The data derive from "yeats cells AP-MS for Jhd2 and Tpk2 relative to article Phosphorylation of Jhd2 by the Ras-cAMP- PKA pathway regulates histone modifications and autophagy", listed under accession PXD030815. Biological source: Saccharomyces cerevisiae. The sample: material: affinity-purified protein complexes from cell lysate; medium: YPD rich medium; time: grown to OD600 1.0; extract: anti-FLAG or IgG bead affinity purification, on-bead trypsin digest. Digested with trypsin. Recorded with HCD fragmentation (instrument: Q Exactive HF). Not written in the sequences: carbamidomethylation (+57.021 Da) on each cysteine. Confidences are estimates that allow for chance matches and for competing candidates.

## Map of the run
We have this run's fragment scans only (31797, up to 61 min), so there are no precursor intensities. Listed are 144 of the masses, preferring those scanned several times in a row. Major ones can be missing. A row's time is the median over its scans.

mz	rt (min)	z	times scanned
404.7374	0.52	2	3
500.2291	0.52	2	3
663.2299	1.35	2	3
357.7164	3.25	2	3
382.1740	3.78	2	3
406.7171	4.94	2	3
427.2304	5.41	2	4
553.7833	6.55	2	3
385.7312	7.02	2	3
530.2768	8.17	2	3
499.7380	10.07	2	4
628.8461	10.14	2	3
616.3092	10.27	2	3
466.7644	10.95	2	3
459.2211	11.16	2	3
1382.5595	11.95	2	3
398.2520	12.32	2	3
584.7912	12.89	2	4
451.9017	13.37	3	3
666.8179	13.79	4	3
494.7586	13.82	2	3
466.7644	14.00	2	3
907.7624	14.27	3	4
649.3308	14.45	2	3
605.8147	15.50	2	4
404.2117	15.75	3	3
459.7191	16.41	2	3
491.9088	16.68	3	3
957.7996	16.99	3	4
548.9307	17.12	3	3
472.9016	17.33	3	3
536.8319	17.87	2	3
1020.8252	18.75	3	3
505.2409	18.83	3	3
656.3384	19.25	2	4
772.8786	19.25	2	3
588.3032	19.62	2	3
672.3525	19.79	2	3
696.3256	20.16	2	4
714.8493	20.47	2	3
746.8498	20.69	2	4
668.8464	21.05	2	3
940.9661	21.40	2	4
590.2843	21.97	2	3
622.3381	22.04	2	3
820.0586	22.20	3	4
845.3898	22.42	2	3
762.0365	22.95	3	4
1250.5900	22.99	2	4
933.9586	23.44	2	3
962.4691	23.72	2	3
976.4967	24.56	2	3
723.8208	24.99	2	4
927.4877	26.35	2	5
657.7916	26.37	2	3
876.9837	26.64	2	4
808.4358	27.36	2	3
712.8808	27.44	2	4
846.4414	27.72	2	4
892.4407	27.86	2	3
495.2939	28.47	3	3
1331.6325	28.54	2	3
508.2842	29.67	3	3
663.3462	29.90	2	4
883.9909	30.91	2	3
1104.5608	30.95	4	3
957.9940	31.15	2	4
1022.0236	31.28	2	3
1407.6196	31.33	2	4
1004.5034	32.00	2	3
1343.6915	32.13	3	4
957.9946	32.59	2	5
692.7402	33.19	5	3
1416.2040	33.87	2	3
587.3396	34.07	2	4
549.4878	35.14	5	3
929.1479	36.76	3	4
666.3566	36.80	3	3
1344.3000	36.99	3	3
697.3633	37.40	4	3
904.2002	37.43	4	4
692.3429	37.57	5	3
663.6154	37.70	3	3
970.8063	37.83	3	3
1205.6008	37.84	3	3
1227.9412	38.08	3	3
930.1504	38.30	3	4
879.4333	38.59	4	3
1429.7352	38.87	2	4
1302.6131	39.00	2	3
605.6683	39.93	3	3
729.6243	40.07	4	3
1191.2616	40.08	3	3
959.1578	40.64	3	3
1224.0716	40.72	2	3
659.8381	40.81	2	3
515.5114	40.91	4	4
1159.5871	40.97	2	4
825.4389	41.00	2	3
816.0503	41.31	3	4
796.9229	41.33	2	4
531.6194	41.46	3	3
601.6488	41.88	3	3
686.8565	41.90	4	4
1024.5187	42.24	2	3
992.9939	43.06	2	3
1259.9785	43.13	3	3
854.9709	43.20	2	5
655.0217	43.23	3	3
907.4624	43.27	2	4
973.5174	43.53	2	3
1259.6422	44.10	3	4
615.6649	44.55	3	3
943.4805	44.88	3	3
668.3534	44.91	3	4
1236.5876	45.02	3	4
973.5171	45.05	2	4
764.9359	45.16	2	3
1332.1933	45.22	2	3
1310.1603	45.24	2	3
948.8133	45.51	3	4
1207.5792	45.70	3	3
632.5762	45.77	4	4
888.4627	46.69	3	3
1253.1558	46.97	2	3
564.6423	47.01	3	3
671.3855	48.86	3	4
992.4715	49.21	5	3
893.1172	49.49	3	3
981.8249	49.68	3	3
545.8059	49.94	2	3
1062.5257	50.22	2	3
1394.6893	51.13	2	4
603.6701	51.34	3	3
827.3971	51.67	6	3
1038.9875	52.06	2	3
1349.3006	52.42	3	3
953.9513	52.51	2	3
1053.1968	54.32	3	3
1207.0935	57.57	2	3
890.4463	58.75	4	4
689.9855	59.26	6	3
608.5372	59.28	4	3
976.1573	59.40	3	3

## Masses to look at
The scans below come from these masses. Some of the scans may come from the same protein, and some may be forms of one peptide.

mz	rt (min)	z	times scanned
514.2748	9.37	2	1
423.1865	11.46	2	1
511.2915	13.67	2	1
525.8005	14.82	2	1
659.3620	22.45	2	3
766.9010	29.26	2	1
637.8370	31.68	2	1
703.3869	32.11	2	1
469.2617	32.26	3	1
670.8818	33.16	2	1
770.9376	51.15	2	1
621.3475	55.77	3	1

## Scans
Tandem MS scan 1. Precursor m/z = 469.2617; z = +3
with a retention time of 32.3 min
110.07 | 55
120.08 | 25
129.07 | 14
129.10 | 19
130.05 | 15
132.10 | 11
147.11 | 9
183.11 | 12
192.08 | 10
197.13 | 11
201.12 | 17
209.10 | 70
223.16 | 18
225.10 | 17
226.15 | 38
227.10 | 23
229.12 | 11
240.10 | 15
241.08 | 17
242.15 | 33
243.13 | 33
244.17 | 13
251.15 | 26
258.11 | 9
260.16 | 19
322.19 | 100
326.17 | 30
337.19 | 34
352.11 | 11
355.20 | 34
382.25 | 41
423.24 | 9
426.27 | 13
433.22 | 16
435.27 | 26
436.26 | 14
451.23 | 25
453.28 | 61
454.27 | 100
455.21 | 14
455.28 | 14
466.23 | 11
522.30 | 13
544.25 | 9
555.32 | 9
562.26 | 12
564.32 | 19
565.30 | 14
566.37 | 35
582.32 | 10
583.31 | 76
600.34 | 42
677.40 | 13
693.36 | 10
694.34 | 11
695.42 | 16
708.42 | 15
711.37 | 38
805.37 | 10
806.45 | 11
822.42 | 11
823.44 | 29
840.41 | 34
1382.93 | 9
Ions assigned: y(1) at 132.10, y(3) at 382.25, y(4) at 453.28, y(5) at 566.37, y(6) at 695.42, b(2) at 226.15, b(3) at 355.20, b(4) at 454.27, b(5) at 583.31, b(6) at 711.37, b(7) at 840.41, y(4)-H2O at 435.27, y(6)-H2O at 677.40, y(7)-NH3 at 806.45, b(3)-H2O at 337.19, b(4)-H2O at 436.26, b(5)-H2O at 565.30, b(6)-H2O at 693.36, b(6)-NH3 at 694.34, a(4) at 426.27, a(5) at 555.32, int. EV-CO at 201.12, int. AH at 209.10, int. HI-CO at 223.16, int. PE at 227.10, int. EV at 229.12, int. EQ-H2O at 240.10, int. EL at 243.13, int. HI at 251.15, int. EQ at 258.11, int. LAH at 322.19, int. PEV at 326.17, int. ELAH at 451.23, immonium H at 110.07
Best candidate: KPEVEQELAHIL, probability 0.99
From: Fatty acid synthase subunit alpha (FAS2, P19097)

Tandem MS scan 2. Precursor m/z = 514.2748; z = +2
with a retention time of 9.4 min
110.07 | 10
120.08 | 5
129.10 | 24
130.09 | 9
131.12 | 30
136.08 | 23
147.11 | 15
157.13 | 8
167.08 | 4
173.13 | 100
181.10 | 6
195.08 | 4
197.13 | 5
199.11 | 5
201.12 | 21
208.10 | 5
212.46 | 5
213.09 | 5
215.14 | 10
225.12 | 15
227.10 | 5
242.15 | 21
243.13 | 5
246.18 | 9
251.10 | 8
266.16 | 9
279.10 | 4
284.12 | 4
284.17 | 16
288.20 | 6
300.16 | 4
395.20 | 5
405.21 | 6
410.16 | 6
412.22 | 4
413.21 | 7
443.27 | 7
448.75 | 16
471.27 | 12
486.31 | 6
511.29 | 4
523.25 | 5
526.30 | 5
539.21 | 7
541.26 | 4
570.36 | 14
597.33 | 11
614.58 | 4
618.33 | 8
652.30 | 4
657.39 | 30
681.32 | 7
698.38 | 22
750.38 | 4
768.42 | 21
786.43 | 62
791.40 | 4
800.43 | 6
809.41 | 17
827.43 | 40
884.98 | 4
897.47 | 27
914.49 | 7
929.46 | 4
Ions assigned: y(1) at 147.11, y(2) at 284.17, y(3) at 413.21, y(4) at 526.30, y(5) at 597.33, y(6) at 698.38, y(7) at 827.43, b(2) at 201.12, y(1)-H2O at 129.10, y(1)-NH3 at 130.09, y(2)-H2O at 266.16, y(3)-H2O at 395.20, y(7)-H2O at 809.41, y(7)-H2O++ at 405.21, a(2) at 173.13, immonium H at 110.07
Best candidate: SIETALEHK, probability 0.99
From: Fatty acid synthase subunit alpha (FAS2, P19097)

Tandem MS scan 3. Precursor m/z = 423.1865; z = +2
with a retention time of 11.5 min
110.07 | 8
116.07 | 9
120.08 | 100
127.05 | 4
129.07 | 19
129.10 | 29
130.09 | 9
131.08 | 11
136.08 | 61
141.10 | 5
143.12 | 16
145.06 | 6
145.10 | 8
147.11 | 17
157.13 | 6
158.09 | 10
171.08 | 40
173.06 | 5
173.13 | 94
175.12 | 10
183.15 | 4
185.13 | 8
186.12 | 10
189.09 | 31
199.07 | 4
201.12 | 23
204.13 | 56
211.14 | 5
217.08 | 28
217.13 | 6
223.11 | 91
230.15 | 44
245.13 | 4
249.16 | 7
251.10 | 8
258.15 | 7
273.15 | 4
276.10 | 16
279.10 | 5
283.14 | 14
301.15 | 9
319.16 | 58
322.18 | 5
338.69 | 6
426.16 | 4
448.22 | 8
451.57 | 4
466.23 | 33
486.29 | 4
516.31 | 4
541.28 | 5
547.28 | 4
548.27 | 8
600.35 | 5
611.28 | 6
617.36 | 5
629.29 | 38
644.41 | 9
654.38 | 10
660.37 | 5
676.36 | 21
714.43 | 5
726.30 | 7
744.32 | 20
Ions assigned: y(1) at 147.11, y(2) at 204.13, y(3) at 319.16, y(4) at 466.23, y(5) at 629.29, b(2) at 217.08, y(1)-H2O at 129.10, y(1)-NH3 at 130.09, y(2)-H2O at 186.12, y(3)-H2O at 301.15, y(4)-H2O at 448.22, y(5)-H2O at 611.28, b(2)-H2O at 199.07, a(2) at 189.09, int. DG-CO at 145.06, int. DG at 173.06, int. SY-CO at 223.11, int. SY at 251.10, int. YFD at 426.16, immonium F at 120.08, immonium Y at 136.08
Best candidate: ESYFDGK, probability 0.99
From: Endoplasmic reticulum chaperone BiP (KAR2, P16474)

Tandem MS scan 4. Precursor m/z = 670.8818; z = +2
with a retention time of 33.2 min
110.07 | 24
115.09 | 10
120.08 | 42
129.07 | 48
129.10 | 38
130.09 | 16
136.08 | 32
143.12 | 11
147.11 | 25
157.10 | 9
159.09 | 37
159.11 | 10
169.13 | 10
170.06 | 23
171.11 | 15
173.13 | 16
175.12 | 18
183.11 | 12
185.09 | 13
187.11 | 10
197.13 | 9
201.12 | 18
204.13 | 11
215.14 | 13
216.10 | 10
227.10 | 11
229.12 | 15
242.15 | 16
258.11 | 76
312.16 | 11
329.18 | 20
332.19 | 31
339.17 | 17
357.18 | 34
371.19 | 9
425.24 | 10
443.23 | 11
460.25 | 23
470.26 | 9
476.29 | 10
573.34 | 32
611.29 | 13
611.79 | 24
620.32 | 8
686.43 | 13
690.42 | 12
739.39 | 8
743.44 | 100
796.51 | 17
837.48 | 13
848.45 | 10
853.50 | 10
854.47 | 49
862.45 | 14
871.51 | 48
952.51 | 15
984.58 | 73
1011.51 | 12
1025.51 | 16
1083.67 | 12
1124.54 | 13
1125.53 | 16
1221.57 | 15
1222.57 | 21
Ions assigned: y(1) at 147.11, y(4) at 332.19, y(5) at 460.25, y(6) at 573.34, y(7) at 686.43, y(8) at 743.44, y(9) at 871.51, y(10) at 984.58, y(11) at 1083.67, b(2) at 129.07, b(3) at 258.11, b(4) at 357.18, b(5) at 470.26, y(1)-H2O at 129.10, y(1)-NH3 at 130.09, y(2)-NH3 at 201.12, y(5)-NH3 at 443.23, y(9)-NH3 at 854.47, b(4)-H2O at 339.17, a(4) at 329.18, int. GL-CO at 143.12, int. GL at 171.11, int. EV at 229.12, int. LQ at 242.15
Best candidate: GAEVLQGLLQGGAK, probability 0.99
From: Fatty acid synthase subunit alpha (FAS2, P19097)

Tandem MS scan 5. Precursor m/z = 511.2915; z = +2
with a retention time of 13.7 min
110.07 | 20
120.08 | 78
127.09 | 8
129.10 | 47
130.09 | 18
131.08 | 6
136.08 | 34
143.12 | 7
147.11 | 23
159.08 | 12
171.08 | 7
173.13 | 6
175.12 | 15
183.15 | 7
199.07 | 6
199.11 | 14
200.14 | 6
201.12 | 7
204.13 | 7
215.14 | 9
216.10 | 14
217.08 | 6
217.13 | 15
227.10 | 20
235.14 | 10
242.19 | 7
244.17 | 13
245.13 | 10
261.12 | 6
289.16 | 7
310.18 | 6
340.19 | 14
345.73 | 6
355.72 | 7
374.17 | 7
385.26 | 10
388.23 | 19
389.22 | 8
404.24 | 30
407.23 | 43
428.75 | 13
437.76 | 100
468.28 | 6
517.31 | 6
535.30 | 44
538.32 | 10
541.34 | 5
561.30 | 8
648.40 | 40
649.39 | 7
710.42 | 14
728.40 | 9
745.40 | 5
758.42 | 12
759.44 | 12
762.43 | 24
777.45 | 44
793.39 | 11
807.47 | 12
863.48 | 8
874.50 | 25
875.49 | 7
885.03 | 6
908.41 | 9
Ions assigned: y(1) at 147.11, y(2) at 310.18, y(3) at 407.23, y(6) at 777.45, y(7) at 874.50, y(7)++ at 437.76, b(2) at 245.13, b(3) at 374.17, y(1)-H2O at 129.10, y(1)-NH3 at 130.09, y(3)-H2O at 389.22, y(4)-H2O at 517.31, y(6)-H2O at 759.44, y(7)-H2O++ at 428.75, a(2) at 217.13, int. PE-CO at 199.11, int. PE at 227.10, int. LK at 242.19, int. PY at 261.12, int. PEL at 340.19, int. PELK at 468.28, int. PELKPY at 728.40, immonium F at 120.08, immonium Y at 136.08
Best candidate: FPELKPYK, probability 0.99
From: Fatty acid synthase subunit alpha (FAS2, P19097)

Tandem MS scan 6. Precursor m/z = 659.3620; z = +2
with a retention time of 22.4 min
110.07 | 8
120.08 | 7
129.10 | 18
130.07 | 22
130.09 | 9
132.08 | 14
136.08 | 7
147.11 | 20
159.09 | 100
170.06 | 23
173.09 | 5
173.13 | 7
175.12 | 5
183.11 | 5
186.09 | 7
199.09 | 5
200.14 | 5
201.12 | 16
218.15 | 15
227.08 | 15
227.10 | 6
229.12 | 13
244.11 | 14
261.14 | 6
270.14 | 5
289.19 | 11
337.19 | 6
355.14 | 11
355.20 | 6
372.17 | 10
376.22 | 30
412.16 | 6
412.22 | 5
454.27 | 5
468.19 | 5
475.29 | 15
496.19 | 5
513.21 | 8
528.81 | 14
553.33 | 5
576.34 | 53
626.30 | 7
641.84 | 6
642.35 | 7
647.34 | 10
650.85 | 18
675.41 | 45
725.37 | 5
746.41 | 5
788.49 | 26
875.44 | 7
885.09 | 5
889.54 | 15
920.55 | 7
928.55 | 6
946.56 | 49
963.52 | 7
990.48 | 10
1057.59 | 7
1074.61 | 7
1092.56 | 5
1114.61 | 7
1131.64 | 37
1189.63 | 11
Ions assigned: y(1) at 175.12, y(8) at 963.52, y(9) at 1092.56, y(10) at 1189.63, b(3) at 355.20, b(3)-H2O at 337.19, precursor-NH3++ at 650.85, immonium F at 120.08
Best candidate: KPEFVDIINSR, probability 0.70
From: Triosephosphate isomerase (TPI1, P00942), if the peptide is right

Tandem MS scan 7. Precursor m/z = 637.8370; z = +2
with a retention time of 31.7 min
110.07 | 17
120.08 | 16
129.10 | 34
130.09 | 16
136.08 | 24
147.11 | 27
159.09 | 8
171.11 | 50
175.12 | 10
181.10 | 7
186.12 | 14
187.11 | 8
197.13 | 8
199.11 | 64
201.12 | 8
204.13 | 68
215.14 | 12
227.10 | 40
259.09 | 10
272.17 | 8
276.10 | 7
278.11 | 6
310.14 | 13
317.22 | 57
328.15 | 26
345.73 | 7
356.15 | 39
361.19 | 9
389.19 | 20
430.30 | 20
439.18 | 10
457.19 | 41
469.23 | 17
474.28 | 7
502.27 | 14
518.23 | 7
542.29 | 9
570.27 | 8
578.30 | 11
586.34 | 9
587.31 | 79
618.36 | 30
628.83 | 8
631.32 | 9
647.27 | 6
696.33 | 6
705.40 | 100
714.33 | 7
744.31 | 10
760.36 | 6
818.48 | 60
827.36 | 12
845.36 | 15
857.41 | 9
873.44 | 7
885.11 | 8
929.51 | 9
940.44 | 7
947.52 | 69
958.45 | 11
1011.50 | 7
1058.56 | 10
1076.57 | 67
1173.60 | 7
Ions assigned: y(1) at 147.11, y(2) at 204.13, y(3) at 317.22, y(4) at 430.30, y(6) at 618.36, y(7) at 705.40, y(8) at 818.48, y(9) at 947.52, y(10) at 1076.57, y(11)++ at 587.31, b(2) at 199.11, b(3) at 328.15, b(4) at 457.19, b(5) at 570.27, b(7) at 714.33, b(8) at 845.36, b(9) at 958.45, y(1)-H2O at 129.10, y(1)-NH3 at 130.09, y(2)-H2O at 186.12, y(2)-NH3 at 187.11, y(9)-H2O at 929.51, y(10)-H2O at 1058.56, y(11)-H2O++ at 578.30, b(2)-H2O at 181.10, b(3)-H2O at 310.14, b(4)-H2O at 439.18, b(7)-H2O at 696.33, b(8)-H2O at 827.36, b(9)-H2O at 940.44, a(2) at 171.11, a(5) at 542.29, precursor-H2O++ at 628.83, int. IS at 201.12, int. PE at 227.10, int. EE at 259.09, int. SGM at 276.10, int. PEE at 356.15, int. ISGM at 389.19, int. PEEI at 469.23
Best candidate: TPEEISGMILGK, probability 0.99
From: Endoplasmic reticulum chaperone BiP (KAR2, P16474)

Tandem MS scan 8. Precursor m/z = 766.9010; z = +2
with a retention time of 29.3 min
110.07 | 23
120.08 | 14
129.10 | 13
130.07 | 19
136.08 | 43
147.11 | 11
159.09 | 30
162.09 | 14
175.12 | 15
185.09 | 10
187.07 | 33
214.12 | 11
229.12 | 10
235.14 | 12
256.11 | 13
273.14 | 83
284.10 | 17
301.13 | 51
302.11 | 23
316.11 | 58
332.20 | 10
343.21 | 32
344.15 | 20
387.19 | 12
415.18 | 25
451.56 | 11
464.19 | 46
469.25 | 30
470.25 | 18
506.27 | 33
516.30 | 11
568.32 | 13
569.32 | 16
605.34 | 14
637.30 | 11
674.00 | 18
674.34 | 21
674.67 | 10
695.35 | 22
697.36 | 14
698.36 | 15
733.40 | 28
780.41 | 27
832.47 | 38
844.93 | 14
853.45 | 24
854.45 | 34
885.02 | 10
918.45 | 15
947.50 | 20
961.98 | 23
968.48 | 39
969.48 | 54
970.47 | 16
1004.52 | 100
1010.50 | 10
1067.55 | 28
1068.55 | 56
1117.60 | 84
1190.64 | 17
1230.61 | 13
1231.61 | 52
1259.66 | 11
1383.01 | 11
Ions assigned: none
Best candidate: no confident match

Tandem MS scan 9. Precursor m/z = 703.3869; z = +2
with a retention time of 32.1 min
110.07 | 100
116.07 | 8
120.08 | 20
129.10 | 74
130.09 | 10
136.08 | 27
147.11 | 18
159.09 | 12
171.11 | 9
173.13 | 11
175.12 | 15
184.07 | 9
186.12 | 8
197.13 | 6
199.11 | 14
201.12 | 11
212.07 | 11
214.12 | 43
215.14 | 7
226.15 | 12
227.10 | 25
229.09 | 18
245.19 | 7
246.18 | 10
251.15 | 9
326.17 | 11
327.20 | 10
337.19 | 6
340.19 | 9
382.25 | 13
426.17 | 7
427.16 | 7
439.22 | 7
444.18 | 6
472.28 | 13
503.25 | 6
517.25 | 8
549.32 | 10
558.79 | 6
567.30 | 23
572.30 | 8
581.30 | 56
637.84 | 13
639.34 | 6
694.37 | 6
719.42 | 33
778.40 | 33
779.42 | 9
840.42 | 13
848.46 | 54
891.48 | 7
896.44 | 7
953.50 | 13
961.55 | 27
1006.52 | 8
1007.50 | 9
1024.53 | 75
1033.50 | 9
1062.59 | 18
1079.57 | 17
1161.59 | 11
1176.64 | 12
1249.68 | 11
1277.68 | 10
The same neutral mass as scan 1, in a different charge state and at about the same time. Recurring here: that scan's b(2), b(7) and y(3).
Ions assigned: y(2) at 245.19, y(3) at 382.25, y(11) at 1277.68, y(11)++ at 639.34, b(2) at 226.15, b(7) at 840.42, b(8) at 953.50, b(9) at 1024.53, b(10) at 1161.59, b(10)++ at 581.30, b(11)++ at 637.84, b(3)-H2O at 337.19, b(9)-H2O at 1006.52, b(9)-NH3 at 1007.50, b(10)-H2O++ at 572.30, a(3) at 327.20, precursor-H2O++ at 694.37, int. PEV at 326.17, immonium H at 110.07
Best candidate: KPEVEQELAHIL, probability 0.99
From: Fatty acid synthase subunit alpha (FAS2, P19097)

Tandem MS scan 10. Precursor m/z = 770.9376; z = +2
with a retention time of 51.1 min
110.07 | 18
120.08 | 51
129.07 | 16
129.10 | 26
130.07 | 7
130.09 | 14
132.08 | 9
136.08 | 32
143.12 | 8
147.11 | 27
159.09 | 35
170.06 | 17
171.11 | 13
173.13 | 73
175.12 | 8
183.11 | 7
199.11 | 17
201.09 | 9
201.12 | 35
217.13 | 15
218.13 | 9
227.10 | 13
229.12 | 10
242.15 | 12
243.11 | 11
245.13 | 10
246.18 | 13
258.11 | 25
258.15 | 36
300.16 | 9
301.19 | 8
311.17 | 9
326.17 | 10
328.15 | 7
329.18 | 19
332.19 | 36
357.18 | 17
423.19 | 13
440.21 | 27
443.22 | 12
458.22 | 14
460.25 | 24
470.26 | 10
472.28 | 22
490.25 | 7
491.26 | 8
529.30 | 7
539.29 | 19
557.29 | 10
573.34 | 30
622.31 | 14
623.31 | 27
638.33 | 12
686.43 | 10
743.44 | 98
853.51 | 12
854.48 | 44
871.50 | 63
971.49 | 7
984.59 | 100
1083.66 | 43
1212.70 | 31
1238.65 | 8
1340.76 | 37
Compared with scan 4, the neutral mass is about 200.11 Da heavier. The peaks in common include that scan's y(4), y(5), y(6), y(7), y(8), y(9), y(10) and y(11). Moved by the same mass: that scan's b(2) to 329.18 (b(4) here), b(3) to 458.22 (b(5) here), b(4) to 557.29 (b(6) here).
Ions assigned: y(1) at 147.11, y(4) at 332.19, y(5) at 460.25, y(6) at 573.34, y(7) at 686.43, y(8) at 743.44, y(9) at 871.50, y(10) at 984.59, y(11) at 1083.66, y(12) at 1212.70, y(14) at 1340.76, b(2) at 201.12, b(3) at 258.15, b(4) at 329.18, b(5) at 458.22, b(6) at 557.29, y(1)-H2O at 129.10, y(1)-NH3 at 130.09, y(5)-NH3 at 443.22, y(9)-NH3 at 854.48, b(2)-H2O at 183.11, b(4)-H2O at 311.17, b(5)-H2O at 440.21, b(6)-H2O at 539.29, a(2) at 173.13, a(4) at 301.19, int. GA at 129.07, int. IG-CO at 143.12, int. IG at 171.11, int. AE at 201.09, int. EV at 229.12, int. LQ at 242.15, int. QGG at 243.11, int. GAE at 258.11, int. AEV at 300.16, int. GAEV at 357.18, int. EVLQ at 470.26
Best candidate: SIGAEVLQGLLQGGAK, probability 0.99
From: Fatty acid synthase subunit alpha (FAS2, P19097)

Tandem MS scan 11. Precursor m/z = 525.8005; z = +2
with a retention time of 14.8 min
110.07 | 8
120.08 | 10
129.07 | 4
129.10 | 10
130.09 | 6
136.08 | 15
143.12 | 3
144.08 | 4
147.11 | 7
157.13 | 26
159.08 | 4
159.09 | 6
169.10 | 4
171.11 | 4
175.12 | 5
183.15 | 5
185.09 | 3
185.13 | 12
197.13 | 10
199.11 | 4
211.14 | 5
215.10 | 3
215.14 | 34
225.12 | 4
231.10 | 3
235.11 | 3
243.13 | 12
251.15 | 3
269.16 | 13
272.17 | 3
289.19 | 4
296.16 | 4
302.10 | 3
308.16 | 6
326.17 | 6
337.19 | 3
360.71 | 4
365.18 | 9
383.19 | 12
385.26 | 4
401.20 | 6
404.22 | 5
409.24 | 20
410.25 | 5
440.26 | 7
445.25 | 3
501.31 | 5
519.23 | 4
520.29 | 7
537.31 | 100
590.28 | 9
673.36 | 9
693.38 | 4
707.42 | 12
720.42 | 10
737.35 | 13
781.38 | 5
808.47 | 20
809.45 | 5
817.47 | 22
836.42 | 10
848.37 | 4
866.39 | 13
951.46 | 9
Ions assigned: y(1) at 175.12, y(2) at 272.17, y(4) at 440.26, y(5) at 537.31, y(5)++ at 269.16, y(7) at 707.42, y(8) at 808.47, b(2) at 243.13, b(4) at 401.20, y(5)-NH3 at 520.29, b(2)-H2O at 225.12, b(3)-H2O at 326.17, b(4)-H2O at 383.19, a(2) at 215.14, int. GI-CO at 143.12, int. TG at 159.08, int. PA at 169.10, int. GI at 171.11, int. IP-CO at 183.15, int. IP at 211.14
Best candidate: ELTGIPPAPR, probability 0.99
From: Endoplasmic reticulum chaperone BiP (KAR2, P16474)

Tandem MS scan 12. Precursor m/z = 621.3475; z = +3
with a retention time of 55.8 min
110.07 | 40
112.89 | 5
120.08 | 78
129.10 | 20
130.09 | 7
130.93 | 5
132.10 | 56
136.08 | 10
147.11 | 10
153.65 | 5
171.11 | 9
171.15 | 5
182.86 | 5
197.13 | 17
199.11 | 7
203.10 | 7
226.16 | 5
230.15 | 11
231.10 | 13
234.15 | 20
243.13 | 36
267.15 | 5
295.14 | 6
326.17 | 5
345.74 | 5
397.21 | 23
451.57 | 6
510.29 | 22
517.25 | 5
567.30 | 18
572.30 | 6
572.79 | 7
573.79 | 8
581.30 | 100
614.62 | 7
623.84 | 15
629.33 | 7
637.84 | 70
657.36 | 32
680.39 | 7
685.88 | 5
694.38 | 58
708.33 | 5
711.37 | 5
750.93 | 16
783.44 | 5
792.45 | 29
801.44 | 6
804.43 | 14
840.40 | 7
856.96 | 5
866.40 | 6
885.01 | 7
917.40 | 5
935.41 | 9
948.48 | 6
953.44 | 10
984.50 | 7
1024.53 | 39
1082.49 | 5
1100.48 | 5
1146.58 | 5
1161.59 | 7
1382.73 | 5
Compared with scan 1, this peptide measures about 456.26 Da heavier. The peaks in common include scan 1's b(2), b(6), b(7) and y(1).
Ions assigned: y(1) at 132.10, b(2) at 226.16, b(6) at 711.37, b(7) at 840.40, b(9) at 1024.53, b(10) at 1161.59, b(10)++ at 581.30, b(11)++ at 637.84, b(12)++ at 694.38, b(13)++ at 750.93, b(14)++ at 801.44, y(2)-H2O at 243.13, b(10)-H2O++ at 572.30, b(10)-NH3++ at 572.79, b(11)-NH3++ at 629.33, b(14)-H2O++ at 792.45, b(15)-H2O++ at 856.96, int. TE-CO at 203.10, int. TE at 231.10, int. PEV at 326.17, immonium H at 110.07
Best candidate: KPEVEQELAHILLTEL, probability 0.99
From: Fatty acid synthase subunit alpha (FAS2, P19097)

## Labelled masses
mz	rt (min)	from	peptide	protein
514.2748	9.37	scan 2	SIETALEHK	FAS2
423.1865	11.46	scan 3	ESYFDGK	KAR2
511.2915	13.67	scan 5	FPELKPYK	FAS2
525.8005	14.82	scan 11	ELTGIPPAPR	KAR2
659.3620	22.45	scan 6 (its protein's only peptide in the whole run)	KPEFVDIINSR (uncertain)	TPI1, if the peptide is right (rests on one peptide)
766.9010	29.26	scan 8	unlabelled	-
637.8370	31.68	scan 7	TPEEISGMILGK	KAR2
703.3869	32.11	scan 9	KPEVEQELAHIL	FAS2
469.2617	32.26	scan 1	KPEVEQELAHIL	FAS2
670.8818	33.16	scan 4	GAEVLQGLLQGGAK	FAS2
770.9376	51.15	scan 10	SIGAEVLQGLLQGGAK	FAS2
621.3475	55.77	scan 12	KPEVEQELAHILLTEL	FAS2

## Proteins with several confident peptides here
- Scans 1, 2, 4, 5, 9, 10 and 12: 6 peptides of Fatty acid synthase subunit alpha (FAS2, P19097). These scans cover residues 2-17, 687-702, 958-966 and 992-999 of its 1887 residues.
- Scans 3, 7 and 11: 3 peptides of Endoplasmic reticulum chaperone BiP (KAR2, P16474). These scans cover residues 161-172, 396-402 and 503-512 of its 682 residues.